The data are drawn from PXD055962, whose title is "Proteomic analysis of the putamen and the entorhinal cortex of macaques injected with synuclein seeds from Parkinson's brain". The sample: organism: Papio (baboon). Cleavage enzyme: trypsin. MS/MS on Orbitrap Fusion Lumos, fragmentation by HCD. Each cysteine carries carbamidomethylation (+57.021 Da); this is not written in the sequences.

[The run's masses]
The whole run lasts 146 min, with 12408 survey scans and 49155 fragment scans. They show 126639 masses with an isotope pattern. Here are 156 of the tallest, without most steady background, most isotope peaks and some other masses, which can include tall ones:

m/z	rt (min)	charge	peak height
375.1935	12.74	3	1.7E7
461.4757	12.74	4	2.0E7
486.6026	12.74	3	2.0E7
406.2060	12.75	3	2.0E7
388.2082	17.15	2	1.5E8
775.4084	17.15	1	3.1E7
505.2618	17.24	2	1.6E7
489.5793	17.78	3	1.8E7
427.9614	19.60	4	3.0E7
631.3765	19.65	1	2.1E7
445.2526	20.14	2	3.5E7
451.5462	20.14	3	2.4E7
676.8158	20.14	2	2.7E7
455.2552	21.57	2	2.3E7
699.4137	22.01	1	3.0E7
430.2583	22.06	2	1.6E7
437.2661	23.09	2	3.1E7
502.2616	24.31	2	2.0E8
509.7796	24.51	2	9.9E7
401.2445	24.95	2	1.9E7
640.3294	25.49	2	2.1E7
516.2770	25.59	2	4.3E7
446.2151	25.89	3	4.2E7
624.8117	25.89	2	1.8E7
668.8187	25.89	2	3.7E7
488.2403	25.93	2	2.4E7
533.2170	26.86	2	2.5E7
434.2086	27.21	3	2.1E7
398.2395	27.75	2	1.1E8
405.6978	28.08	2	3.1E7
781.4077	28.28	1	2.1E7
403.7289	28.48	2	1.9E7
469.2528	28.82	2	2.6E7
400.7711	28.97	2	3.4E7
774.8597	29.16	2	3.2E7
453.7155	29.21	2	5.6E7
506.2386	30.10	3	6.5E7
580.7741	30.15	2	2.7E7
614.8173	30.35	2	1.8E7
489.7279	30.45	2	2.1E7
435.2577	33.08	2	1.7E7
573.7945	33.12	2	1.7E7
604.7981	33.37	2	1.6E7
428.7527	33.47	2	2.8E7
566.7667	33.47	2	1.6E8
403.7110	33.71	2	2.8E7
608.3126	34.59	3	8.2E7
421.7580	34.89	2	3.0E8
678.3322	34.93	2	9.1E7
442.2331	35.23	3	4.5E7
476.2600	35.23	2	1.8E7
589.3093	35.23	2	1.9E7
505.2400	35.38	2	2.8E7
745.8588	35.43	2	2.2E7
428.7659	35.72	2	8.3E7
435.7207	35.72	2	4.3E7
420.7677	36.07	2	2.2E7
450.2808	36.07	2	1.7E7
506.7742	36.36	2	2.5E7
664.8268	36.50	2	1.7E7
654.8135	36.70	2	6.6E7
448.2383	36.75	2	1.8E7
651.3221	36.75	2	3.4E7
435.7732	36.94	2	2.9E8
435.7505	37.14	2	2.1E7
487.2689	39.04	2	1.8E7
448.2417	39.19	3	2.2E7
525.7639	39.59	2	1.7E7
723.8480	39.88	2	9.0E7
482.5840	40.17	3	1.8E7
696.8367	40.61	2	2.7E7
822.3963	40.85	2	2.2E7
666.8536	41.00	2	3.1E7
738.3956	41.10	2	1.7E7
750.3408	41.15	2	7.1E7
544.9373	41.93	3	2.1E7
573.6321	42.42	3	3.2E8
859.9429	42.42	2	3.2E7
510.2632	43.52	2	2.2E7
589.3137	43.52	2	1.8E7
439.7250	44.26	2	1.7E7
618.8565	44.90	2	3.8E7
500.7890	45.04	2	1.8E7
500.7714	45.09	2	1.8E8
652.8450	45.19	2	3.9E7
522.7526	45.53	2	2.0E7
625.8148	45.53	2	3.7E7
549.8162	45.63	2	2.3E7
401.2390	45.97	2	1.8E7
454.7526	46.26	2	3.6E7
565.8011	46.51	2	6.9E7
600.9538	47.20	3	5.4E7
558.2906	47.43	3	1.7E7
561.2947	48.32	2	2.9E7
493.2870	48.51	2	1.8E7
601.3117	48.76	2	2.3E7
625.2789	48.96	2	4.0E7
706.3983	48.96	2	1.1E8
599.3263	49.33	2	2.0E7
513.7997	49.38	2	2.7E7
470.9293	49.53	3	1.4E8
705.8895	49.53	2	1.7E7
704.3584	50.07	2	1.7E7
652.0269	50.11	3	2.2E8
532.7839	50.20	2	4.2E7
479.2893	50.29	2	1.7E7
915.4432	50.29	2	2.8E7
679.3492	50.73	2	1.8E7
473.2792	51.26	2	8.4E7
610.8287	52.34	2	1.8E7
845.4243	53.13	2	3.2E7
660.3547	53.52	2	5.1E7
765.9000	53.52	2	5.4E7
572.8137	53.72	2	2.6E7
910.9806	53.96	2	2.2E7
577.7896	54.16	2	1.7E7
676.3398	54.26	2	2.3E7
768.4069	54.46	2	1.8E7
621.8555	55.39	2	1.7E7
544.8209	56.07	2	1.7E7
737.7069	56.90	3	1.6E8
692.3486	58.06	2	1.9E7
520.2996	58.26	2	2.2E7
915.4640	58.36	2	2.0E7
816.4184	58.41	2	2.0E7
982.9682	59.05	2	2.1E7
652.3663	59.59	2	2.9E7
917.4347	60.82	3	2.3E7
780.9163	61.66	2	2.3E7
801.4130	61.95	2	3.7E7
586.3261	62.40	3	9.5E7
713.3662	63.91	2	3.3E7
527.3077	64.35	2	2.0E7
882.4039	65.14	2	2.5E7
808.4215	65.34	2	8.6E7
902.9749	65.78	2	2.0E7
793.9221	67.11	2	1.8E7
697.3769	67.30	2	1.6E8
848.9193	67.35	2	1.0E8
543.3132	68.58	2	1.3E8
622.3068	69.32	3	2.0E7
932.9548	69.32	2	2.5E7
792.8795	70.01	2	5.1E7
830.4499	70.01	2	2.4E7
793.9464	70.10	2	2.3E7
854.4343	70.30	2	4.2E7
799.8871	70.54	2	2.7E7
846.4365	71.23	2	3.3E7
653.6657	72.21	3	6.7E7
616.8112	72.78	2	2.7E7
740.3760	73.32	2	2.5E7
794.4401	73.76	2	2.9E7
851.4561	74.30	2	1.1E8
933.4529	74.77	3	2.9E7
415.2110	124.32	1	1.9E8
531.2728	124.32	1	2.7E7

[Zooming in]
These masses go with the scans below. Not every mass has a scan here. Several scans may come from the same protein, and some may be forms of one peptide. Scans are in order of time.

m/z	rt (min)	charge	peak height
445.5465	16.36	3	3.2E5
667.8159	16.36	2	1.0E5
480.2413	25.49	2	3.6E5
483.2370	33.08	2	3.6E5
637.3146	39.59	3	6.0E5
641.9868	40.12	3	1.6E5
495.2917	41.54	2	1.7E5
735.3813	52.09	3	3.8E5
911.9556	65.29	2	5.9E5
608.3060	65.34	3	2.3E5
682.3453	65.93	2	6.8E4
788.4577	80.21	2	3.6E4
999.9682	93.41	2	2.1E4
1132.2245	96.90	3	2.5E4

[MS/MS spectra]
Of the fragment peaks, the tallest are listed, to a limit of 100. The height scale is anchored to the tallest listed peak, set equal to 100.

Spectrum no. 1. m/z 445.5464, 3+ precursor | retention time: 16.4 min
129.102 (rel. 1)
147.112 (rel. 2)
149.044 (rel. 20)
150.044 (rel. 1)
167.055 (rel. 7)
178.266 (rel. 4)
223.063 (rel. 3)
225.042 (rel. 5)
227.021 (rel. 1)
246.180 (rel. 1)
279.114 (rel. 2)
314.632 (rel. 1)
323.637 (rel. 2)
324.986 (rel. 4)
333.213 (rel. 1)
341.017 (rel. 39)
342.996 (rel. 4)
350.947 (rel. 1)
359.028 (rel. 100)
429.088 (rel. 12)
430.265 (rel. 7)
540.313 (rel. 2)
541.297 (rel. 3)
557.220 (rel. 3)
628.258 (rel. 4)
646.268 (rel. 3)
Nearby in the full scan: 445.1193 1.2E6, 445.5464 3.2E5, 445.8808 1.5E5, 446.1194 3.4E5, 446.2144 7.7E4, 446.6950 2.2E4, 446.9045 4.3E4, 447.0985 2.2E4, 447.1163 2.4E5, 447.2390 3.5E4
Assigned peaks: 147.112 y1+ +K, 246.180 y2+ +V, 333.213 y3+ +S, 430.265 y4+ +P, 646.268 b6+, 323.637 b6++, 129.102 y1-H2O+, 540.313 y5-H2O+, 541.297 y5-NH3+, 557.220 b5-H2O+, 279.114 b5-H2O++, 628.258 b6-H2O+, 314.632 b6-H2O++
Best hit: EHHGNAMQPSVK [fairly confident, 90%]

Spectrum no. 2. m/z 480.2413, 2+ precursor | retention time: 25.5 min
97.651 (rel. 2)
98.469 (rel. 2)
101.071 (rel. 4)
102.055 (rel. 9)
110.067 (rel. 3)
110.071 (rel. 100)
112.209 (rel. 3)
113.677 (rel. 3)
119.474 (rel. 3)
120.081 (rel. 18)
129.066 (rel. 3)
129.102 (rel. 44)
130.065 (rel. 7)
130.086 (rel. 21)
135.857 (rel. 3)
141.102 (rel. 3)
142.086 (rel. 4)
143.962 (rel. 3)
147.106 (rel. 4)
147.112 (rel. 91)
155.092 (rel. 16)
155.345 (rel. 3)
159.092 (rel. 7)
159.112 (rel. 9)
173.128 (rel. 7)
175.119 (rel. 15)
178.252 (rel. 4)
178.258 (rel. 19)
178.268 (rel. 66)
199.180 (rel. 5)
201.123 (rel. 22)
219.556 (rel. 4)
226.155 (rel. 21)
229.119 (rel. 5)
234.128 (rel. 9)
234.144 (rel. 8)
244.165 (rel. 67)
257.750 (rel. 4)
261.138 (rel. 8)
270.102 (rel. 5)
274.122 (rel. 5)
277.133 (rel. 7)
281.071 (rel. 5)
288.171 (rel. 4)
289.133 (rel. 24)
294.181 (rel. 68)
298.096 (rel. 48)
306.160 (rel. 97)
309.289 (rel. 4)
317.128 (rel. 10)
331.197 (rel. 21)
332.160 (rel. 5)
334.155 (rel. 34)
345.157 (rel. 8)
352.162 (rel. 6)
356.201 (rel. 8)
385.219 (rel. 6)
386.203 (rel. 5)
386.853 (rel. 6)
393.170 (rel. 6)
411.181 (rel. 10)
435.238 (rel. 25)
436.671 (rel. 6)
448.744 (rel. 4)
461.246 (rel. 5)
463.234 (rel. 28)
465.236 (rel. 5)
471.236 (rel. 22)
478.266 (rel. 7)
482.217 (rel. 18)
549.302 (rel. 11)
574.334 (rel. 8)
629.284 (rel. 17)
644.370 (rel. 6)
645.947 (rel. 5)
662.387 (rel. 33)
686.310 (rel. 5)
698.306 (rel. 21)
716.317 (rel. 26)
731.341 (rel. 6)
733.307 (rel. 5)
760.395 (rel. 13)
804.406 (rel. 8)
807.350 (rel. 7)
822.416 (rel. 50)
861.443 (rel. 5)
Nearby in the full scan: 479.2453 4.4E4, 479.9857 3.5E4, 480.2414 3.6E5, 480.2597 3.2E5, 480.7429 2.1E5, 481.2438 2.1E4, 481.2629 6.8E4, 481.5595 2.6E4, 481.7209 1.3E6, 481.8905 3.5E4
Assigned peaks: 147.112 y1+ +K, 244.165 y2+ +P, 331.197 y3+ +S, 478.266 y4+ +F, 549.302 y5+ +A, 662.387 y6+ +L, 822.416 y7+ +C, 298.096 b2+ +HC, 411.181 b3+ +L, 482.217 b4+ +A, 629.284 b5+ +F, 716.317 b6+ +S, 129.102 y1-H2O+, 130.086 y1-NH3+, 226.155 y2-H2O+, 644.370 y6-H2O+, 804.406 y7-H2O+, 393.170 b3-H2O+, 698.306 b6-H2O+, 270.102 a2+, 471.236 p-H2O++, 274.122 CL internal, 332.160 FSP internal, 345.157 CLA internal, 110.071 H immonium, 120.081 F immonium
Best hit: HCLAFSPK [confident, 99%]

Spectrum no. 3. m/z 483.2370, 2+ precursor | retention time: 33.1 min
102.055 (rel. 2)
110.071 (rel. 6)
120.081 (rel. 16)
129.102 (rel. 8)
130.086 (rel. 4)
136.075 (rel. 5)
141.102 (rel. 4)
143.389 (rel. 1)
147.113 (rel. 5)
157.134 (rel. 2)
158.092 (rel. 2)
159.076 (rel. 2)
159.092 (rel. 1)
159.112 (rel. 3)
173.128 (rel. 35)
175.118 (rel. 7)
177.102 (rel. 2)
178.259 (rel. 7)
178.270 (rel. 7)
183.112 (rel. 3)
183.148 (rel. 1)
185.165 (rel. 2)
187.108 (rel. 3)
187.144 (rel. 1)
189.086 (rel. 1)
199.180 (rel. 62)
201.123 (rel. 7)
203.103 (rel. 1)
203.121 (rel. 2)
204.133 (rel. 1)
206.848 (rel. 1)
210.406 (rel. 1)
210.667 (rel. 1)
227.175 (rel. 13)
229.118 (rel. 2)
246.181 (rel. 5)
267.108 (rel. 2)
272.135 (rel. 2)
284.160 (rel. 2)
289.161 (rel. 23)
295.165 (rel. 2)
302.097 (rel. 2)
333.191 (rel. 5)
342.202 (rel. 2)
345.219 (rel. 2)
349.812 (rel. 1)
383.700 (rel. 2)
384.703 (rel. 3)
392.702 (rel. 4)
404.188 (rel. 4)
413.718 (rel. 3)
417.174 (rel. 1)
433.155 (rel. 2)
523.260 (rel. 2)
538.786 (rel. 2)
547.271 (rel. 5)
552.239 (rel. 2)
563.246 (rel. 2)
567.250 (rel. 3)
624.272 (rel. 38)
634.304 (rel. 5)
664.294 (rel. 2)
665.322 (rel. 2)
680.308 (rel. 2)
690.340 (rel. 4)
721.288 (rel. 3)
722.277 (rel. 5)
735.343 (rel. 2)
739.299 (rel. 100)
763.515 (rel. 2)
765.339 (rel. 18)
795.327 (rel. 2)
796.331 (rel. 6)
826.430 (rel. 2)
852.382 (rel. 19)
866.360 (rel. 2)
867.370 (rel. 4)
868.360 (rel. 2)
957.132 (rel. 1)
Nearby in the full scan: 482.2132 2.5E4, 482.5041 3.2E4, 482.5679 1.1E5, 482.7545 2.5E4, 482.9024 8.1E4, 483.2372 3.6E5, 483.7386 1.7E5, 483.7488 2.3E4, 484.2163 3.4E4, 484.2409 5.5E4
Assigned peaks: 175.118 y1+ +R, 289.161 y2+ +N, 404.188 y3+ +D, 567.250 y4+ +Y, 624.272 y5+ +G, 739.299 y6+ +D, 852.382 y7+ +L, 227.175 b2+ +LL, 342.202 b3+ +D, 158.092 y1-NH3+, 272.135 y2-NH3+, 721.288 y6-H2O+, 722.277 y6-NH3+, 199.180 a2+, 201.123 LD-CO internal, 229.118 LD internal, 136.075 Y immonium
Best hit: LLDGYDNR [confident, 99%]

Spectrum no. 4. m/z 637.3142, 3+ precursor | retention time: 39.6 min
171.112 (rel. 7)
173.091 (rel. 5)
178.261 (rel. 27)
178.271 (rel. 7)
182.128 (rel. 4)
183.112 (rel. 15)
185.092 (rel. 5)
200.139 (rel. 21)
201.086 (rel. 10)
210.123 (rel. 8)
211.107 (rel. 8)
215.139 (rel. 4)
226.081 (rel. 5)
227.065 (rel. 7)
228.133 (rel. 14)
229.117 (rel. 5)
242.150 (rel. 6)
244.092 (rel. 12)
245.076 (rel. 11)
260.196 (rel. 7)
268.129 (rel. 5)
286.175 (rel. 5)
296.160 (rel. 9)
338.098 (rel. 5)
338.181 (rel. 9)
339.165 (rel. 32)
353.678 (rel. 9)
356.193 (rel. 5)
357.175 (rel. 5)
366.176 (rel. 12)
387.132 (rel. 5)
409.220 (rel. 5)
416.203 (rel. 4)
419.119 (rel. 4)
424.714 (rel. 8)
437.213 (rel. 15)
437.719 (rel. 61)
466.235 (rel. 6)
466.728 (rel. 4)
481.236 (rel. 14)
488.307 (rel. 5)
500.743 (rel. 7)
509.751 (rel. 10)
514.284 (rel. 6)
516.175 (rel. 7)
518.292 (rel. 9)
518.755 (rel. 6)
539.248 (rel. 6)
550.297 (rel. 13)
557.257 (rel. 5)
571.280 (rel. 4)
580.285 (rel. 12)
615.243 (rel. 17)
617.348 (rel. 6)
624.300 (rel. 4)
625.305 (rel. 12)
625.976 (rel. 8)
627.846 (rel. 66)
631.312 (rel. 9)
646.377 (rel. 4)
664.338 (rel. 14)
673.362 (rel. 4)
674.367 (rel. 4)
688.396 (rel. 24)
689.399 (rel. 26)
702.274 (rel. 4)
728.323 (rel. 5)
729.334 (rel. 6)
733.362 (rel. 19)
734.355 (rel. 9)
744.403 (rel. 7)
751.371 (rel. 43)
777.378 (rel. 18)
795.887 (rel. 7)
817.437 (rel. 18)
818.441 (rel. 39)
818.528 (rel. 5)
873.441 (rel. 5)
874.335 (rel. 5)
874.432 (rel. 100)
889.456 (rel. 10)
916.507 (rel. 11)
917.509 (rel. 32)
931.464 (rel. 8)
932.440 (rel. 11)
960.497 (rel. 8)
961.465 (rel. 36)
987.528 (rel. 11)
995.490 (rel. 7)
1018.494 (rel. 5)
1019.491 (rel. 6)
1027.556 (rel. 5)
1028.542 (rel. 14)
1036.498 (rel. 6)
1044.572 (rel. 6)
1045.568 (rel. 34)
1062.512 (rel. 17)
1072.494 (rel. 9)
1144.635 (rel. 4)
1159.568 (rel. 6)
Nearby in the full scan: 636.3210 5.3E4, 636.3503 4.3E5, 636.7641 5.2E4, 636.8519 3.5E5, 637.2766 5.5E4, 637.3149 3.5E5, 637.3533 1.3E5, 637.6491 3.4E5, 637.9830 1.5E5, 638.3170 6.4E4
Assigned peaks: 260.196 y2+ +IK, 488.307 y4+ +EV, 617.348 y5+ +E, 777.378 y6+ +C, 874.432 y7+ +P, 437.719 y7++, 961.465 y8+ +S, 481.236 y8++, 1062.512 y9+ +T, 1159.568 y10+ +P, 580.285 y10++, 229.117 b2+ +LD, 366.176 b3+ +H, 437.213 b4+ +A, 550.297 b5+ +L, 664.338 b6+ +N, 751.371 b7+ +S, 424.714 b8++ +P, 1036.498 b10+ +TS, 518.755 b10++, 571.280 y10-H2O++, 211.107 b2-H2O+, 733.362 b7-H2O+, 416.203 b8-NH3++, 931.464 b9-H2O+, 932.440 b9-NH3+, 466.235 b9-H2O++, 466.728 b9-NH3++, 1018.494 b10-H2O+, 509.751 b10-H2O++, 338.181 a3+, 409.220 a4+, 631.312 p-H2O+++, 185.092 SP internal, 387.132 PCE internal, 419.119 CEE internal, 516.175 PCEE internal, 615.243 PCEEV internal, 728.323 PCEEVI internal
Best hit: LDHALNSPTSPCEEVIK [confident, 99%]
Probably co-isolated: QVQVEGLSGNIK (2+), giving 228.133 b2+, 356.193 b3+, 518.292 y5+, 688.396 y7+, 817.437 y8+, 916.507 y9+, 1044.572 y10+

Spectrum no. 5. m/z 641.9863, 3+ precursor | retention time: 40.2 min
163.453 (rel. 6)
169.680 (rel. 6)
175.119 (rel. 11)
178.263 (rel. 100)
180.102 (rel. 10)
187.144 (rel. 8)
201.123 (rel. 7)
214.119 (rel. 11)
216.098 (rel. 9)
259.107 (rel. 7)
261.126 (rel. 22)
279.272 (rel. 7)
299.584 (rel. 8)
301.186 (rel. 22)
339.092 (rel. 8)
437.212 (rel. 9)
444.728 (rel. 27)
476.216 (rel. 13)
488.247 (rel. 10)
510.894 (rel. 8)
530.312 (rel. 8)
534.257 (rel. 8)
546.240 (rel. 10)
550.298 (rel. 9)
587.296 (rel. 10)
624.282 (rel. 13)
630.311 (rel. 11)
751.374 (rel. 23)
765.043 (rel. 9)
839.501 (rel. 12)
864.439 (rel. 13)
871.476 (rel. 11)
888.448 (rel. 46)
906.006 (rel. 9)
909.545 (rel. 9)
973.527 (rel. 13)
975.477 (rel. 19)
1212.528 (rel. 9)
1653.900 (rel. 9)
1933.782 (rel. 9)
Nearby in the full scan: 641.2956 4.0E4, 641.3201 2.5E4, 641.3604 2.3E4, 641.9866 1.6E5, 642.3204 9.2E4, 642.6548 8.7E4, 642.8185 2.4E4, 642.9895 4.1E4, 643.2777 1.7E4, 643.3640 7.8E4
Assigned peaks: 888.448 y7+, 444.728 y7++, 975.477 y8+ +S, 488.247 y8++, 587.296 y10++ +PT, 437.212 b4+, 550.298 b5+ +L, 751.374 b7+ +NS, 201.123 a2+
Best hit: LDHALNSPTSPCE(me)EVIK [doubtful, 20%]; LDHALNSPTSPCEE(me)VIK [doubtful, 20%]
Positional isomers that this scan does not fully resolve.

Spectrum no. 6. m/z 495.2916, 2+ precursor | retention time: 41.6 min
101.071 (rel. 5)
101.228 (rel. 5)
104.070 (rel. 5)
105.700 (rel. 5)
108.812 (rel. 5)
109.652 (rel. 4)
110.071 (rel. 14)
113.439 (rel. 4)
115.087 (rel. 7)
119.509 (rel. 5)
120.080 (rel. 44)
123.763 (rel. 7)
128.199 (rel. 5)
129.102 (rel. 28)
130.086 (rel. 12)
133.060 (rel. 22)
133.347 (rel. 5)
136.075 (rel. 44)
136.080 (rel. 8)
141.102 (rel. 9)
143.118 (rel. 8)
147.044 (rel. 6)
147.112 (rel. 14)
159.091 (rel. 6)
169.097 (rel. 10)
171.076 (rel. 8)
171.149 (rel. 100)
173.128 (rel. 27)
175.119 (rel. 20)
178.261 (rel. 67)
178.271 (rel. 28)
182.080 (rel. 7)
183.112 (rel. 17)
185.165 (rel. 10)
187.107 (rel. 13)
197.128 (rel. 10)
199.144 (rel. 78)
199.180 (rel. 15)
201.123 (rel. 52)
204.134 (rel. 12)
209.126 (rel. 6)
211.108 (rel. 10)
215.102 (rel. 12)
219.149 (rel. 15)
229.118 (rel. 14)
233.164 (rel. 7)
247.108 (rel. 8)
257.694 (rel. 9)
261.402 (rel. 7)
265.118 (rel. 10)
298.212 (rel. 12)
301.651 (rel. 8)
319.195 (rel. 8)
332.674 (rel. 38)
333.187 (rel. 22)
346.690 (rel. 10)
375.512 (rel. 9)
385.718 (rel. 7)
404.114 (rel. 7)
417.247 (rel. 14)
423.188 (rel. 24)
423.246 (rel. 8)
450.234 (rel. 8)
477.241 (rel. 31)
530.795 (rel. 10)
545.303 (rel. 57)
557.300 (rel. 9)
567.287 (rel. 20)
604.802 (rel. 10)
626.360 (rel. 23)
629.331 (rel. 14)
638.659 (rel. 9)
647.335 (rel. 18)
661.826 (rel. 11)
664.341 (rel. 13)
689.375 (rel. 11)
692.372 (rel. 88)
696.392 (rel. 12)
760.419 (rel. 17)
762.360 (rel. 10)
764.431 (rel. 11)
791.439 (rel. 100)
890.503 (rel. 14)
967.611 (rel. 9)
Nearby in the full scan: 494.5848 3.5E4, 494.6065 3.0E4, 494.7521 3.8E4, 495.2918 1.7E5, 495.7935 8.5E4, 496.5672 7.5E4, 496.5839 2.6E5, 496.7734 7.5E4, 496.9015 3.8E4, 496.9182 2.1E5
Assigned peaks: 147.112 y1+ +K, 204.134 y2+ +G, 417.247 y5+ +GGV, 209.126 y5++, 545.303 y7+ +GA, 692.372 y8+ +F, 346.690 y8++, 791.439 y9+ +V, 890.503 y10+ +V, 199.144 b2+ +VV, 298.212 b3+ +V, 129.102 y1-H2O+, 130.086 y1-NH3+, 187.107 y2-NH3+, 171.149 a2+, 120.080 F immonium
Best hit: VVVFGAGGVGK [confident, 99%]

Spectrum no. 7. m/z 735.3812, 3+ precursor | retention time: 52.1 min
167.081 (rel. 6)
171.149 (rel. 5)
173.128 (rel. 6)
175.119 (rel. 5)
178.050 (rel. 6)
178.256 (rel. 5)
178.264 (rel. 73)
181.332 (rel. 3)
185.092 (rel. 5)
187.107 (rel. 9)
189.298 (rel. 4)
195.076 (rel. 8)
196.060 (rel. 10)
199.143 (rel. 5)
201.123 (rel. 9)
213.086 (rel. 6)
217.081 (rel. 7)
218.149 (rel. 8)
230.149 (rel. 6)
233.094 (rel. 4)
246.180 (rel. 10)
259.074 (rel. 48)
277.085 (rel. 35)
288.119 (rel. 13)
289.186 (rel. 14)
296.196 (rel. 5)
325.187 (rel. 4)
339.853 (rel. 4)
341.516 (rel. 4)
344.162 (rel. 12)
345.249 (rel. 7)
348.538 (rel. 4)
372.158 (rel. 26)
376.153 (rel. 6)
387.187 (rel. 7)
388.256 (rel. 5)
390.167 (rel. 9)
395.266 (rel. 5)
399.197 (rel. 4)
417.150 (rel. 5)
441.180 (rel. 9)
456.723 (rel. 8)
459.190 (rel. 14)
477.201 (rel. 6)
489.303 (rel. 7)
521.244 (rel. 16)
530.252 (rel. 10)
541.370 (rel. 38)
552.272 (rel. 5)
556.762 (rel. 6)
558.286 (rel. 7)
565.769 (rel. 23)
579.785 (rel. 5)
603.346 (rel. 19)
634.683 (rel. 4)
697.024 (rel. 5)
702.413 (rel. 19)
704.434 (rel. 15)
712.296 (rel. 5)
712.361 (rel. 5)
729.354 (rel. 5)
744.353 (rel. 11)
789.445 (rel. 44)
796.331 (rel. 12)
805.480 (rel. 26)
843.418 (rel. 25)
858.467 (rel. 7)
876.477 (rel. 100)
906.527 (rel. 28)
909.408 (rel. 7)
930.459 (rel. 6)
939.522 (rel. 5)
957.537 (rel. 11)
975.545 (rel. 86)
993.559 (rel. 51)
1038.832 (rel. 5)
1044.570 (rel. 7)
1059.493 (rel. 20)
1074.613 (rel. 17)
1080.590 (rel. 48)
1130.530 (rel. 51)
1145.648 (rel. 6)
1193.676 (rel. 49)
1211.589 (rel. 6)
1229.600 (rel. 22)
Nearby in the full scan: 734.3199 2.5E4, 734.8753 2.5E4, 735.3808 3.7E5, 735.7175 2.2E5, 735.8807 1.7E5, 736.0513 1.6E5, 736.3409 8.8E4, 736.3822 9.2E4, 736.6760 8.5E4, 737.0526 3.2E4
Assigned peaks: 218.149 y2+ +AK, 289.186 y3+ +A, 388.256 y4+ +V, 489.303 y5+ +T, 603.346 y6+ +N, 702.413 y7+ +V, 789.445 y8+ +S, 876.477 y9+ +S, 975.545 y10+ +V, 1074.613 y11+ +V, 1145.648 y12+ +A, 230.149 b2+ +TK, 558.286 b5+ +EQA, 744.353 b7+ +N(deam)A, 843.418 b8+ +V, 930.459 b9+ +S, 1059.493 b10+ +E, 530.252 b10++, 1130.530 b11+ +A, 565.769 b11++, 1229.600 b12+ +V, 201.123 y2-NH3+, 858.467 y9-H2O+, 957.537 y10-H2O+, 456.723 b9-H2O++, 521.244 b10-H2O++, 556.762 b11-H2O++, 1211.589 b12-H2O+, 171.149 VV-CO internal, 187.107 VS internal, 199.143 VV internal, 217.081 SE internal, 288.119 SEA internal, 387.187 AVSE internal
Best hit: TKEQAN(deam)AVSEAVVSSVNTVAAK [fairly confident, 95%]

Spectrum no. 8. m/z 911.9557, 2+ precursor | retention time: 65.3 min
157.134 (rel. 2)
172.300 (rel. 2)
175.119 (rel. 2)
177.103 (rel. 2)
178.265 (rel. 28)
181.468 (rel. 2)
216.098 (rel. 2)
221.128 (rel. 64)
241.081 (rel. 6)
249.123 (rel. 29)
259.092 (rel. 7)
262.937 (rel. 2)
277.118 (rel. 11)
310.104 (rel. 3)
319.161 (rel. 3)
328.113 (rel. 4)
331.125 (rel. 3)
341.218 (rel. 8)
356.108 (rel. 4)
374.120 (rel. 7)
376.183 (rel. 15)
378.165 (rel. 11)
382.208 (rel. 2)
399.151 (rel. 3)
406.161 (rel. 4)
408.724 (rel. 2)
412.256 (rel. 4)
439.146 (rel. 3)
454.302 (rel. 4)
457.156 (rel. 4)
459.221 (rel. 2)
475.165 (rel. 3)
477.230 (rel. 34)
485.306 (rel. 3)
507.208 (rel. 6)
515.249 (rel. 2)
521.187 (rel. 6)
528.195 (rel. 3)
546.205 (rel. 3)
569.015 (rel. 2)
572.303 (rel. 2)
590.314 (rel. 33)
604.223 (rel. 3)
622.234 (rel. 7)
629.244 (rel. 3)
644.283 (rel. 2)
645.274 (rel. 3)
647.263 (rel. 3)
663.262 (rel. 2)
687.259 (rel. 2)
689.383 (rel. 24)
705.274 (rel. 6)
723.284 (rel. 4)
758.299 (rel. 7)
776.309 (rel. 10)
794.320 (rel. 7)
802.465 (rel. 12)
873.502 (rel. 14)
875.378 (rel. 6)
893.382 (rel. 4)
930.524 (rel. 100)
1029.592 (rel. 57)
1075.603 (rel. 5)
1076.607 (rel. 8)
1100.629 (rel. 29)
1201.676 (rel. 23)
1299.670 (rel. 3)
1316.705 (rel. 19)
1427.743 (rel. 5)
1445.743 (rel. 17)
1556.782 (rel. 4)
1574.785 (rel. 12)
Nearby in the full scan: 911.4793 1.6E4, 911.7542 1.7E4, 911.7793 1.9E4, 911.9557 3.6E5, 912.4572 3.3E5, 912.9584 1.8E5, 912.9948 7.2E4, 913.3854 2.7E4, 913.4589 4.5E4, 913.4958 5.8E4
Assigned peaks: 319.161 y3+ +GDK, 376.183 y4+ +G, 477.230 y5+ +T, 590.314 y6+ +L, 689.383 y7+ +V, 802.465 y8+ +I, 873.502 y9+ +A, 930.524 y10+ +G, 1029.592 y11+ +V, 1100.629 y12+ +A, 1201.676 y13+ +T, 1316.705 y14+ +D, 1445.743 y15+ +E, 1574.785 y16+ +E, 249.123 b2+ +TF, 378.165 b3+ +E, 507.208 b4+ +E, 622.234 b5+ +D, 723.284 b6+ +T, 794.320 b7+ +A, 893.382 b8+ +V, 459.221 y5-H2O+, 572.303 y6-H2O+, 1299.670 y14-NH3+, 1427.743 y15-H2O+, 1556.782 y16-H2O+, 604.223 b5-H2O+, 705.274 b6-H2O+, 776.309 b7-H2O+, 875.378 b8-H2O+, 221.128 a2+, 216.098 TGG internal, 241.081 EE-H2O internal, 259.092 EE internal, 277.118 FE internal, 331.125 TGGD internal, 341.218 VGAI internal, 356.108 EED-H2O internal, 374.120 EED internal, 406.161 FEE internal, 475.165 EEDT internal, 521.187 FEED internal
Best hit: TFEEDTAVGAIVLTGGDK [confident, 99%]

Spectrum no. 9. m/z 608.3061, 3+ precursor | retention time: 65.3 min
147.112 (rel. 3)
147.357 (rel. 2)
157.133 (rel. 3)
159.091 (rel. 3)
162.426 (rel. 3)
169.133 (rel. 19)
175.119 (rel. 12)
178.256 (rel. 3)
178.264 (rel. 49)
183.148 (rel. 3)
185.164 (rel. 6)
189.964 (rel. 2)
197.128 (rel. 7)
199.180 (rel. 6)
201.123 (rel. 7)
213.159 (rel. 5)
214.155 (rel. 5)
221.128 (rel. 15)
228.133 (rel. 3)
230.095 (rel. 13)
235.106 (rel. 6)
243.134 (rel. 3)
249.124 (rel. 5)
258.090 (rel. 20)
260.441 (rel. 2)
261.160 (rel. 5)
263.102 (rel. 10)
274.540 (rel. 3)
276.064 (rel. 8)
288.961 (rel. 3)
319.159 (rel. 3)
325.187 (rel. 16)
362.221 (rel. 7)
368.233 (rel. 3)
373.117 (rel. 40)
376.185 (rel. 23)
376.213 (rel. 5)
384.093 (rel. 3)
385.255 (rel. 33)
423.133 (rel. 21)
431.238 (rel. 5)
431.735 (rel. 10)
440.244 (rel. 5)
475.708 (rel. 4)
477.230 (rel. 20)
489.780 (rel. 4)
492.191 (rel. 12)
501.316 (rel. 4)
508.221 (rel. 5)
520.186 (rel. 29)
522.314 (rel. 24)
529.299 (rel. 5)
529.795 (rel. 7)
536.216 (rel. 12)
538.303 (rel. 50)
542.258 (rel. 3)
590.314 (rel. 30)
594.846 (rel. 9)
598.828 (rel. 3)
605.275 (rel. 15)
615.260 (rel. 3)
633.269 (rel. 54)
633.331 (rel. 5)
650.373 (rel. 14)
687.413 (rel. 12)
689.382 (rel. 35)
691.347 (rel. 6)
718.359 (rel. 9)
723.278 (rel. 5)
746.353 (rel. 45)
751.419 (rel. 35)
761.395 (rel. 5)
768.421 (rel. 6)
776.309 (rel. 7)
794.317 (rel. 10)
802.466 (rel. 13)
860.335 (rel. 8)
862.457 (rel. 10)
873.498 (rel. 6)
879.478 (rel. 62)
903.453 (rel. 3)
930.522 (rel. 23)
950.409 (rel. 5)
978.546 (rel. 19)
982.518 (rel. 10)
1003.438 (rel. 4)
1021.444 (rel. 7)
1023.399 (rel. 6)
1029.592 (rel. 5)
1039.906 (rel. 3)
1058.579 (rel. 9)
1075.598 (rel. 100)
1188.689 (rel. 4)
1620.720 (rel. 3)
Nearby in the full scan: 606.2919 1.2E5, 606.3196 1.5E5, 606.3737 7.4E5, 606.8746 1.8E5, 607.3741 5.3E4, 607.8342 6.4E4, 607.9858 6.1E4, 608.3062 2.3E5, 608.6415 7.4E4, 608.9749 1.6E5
The same neutral mass as scan 8, in a different charge state and at about the same time. Shared peaks include scan 8's y4+, y5+, y6+, y7+, y8+, y9+, y10+ and y11+.
Assigned peaks: 147.112 y1+ +K, 319.159 y3+ +GD, 376.185 y4+ +G, 477.230 y5+ +T, 590.314 y6+ +L, 689.382 y7+ +V, 802.466 y8+ +I, 873.498 y9+ +A, 930.522 y10+ +G, 1029.592 y11+ +V, 249.124 b2+ +TF, 723.278 b6+, 794.317 b7+ +A, 950.409 b9+ +VG, 1021.444 b10+ +A, 776.309 b7-H2O+, 1003.438 b10-H2O+, 221.128 a2+
Best hit: TFEEDTAVGAIVLTGGDK [confident, 99%]

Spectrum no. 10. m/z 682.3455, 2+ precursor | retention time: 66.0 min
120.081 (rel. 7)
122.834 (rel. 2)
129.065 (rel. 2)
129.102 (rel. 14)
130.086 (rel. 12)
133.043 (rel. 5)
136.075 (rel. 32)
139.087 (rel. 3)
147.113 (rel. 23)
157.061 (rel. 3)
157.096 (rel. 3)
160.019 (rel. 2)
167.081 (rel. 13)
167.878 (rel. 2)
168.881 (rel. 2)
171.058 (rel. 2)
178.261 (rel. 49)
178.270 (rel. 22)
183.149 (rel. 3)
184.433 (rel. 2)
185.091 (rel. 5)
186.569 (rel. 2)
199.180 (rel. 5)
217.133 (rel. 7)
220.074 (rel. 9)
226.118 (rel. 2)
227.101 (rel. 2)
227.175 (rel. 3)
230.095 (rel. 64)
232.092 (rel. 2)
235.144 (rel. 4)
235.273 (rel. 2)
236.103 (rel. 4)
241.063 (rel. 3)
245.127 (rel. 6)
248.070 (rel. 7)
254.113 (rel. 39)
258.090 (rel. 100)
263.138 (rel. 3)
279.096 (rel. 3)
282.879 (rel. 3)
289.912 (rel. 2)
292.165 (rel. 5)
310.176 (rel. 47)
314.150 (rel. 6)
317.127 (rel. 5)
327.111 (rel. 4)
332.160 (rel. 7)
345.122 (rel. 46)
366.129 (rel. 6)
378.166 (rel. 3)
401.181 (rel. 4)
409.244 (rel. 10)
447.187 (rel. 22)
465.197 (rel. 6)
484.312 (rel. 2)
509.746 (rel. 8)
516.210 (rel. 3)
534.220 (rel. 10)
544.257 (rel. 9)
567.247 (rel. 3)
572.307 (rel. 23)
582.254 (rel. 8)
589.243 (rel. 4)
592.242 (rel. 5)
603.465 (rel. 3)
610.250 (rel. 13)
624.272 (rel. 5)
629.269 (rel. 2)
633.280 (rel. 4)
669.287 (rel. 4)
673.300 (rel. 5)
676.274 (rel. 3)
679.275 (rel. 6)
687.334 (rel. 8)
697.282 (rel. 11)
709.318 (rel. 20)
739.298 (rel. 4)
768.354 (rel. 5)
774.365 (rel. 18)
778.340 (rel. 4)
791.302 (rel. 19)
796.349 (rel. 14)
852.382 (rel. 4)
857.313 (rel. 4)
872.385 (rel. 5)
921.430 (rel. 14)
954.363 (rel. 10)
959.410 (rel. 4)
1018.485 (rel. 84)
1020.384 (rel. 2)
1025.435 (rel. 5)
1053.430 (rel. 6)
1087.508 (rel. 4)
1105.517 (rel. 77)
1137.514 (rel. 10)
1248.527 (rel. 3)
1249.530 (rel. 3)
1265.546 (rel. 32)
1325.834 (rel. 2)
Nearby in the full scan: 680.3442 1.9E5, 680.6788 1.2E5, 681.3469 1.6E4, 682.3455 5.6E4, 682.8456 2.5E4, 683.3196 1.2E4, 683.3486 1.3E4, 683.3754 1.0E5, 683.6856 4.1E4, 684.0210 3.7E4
Against scan 3, the neutral mass is about 398.22 Da heavier. Shared peaks include scan 3's b2+, y4+, y5+, y6+ and y7+.
Assigned peaks: 567.247 y4+, 624.272 y5+ +G, 739.298 y6+ +D, 852.382 y7+ +L, 1137.514 y10+ +DGL, 227.175 b2+ +IL, 199.180 a2+, 136.075 Y immonium
Best hit: ILDGLLDGYDNR [fairly confident, 90%]

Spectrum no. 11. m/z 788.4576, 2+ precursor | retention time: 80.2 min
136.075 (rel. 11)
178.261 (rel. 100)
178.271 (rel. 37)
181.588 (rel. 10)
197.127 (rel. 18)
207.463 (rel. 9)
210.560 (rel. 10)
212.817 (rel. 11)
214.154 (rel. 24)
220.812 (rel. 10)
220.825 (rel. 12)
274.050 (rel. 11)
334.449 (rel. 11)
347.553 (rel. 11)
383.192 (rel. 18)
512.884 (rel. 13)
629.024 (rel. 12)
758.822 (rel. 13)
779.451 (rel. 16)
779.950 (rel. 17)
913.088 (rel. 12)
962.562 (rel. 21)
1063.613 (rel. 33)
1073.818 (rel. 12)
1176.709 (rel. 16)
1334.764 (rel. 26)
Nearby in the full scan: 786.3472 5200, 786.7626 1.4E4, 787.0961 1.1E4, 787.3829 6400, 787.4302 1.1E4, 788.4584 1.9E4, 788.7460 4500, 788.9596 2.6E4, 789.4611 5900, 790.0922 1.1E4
Assigned peaks: 962.562 y9+, 1063.613 y10+ +T, 1176.709 y11+ +L, 1334.764 y13+ +AS, 383.192 b4-NH3+, 214.154 a2+, 779.451 p-H2O++, 779.950 p-NH3++
Best hit: QIASLTGLVQSALFK [fairly confident, 90%]

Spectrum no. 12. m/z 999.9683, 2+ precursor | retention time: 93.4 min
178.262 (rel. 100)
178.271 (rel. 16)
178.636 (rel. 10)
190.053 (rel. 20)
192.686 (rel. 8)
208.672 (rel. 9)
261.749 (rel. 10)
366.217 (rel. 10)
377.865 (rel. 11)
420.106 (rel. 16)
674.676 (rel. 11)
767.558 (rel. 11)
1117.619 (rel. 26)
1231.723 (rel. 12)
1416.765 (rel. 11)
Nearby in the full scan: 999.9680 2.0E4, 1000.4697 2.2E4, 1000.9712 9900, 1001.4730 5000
Assigned peaks: 1117.619 y10+, 1416.765 y13+ +ADL, 190.053 b1+ +(ac)-M(ox), 420.106 b3+ +DD
Best hit: (ac)-M(ox)DDYADLSNTELTALLR [fairly confident, 90%]

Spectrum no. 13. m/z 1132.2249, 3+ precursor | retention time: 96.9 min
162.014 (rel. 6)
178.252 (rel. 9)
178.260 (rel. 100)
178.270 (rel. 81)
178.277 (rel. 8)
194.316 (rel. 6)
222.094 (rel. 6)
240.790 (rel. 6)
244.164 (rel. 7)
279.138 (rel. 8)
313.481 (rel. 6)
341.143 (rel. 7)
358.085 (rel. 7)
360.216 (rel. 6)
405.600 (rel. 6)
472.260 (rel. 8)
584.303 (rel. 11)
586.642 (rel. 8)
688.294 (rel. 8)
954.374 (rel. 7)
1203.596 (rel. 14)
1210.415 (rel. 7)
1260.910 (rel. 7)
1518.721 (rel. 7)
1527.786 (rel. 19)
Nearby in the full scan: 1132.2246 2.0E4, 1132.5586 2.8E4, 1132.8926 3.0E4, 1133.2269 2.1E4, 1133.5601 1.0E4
Assigned peaks: 244.164 y2+ +PK, 584.303 y5+ +PQD, 1203.596 y10+, 1527.786 y13+ +PVQ
Best hit: (pyro)-QQLQSPFEGQEIPMTGIPVQPVYPYPQDPK [tentative, 60%]

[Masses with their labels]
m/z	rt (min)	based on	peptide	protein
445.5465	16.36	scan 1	EHHGNAMQPSVK	PHYHIPL
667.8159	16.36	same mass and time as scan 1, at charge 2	EHHGNAMQPSVK	PHYHIPL
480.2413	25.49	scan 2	HCLAFSPK	SHISA4
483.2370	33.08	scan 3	LLDGYDNR	GABRA1
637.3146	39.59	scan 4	LDHALNSPTSPCEEVIK	PHYHIPL
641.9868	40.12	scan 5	LDHALNSPTSPCE(me)EVIK (only a guess)	PHYHIPL, if the peptide is right
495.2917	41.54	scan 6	VVVFGAGGVGK	DIRAS1
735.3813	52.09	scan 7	TKEQAN(deam)AVSEAVVSSVNTVAAK	Gamma-synuclein (A0A096P4D2)
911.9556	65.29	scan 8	TFEEDTAVGAIVLTGGDK	ECHS1
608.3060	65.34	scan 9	TFEEDTAVGAIVLTGGDK	ECHS1
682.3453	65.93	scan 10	ILDGLLDGYDNR	a variant or close relative of GABRA1
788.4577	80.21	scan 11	QIASLTGLVQSALFK	KIAA1217 (A0A2I3MMC1)
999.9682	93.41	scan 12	(ac)-M(ox)DDYADLSNTELTALLR	EMD
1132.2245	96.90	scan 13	(pyro)-QQLQSPFEGQEIPMTGIPVQPVYPYPQDPK (uncertain)	SHISA4, if the peptide is right

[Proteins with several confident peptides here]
- Scans 1 and 4: 2 peptides of Phytanoyl-CoA 2-hydroxylase interacting protein like (PHYHIPL, A0A096P572, Papio anubis). These scans cover residues 6-22 and 200-211 of its 376 residues. Scan 5 may belong here too.
- Scans 3 and 10: 2 peptides of Gamma-aminobutyric acid receptor subunit alpha-1 (GABRA1, A0A2I3LGH8, Papio anubis) or of its close relatives.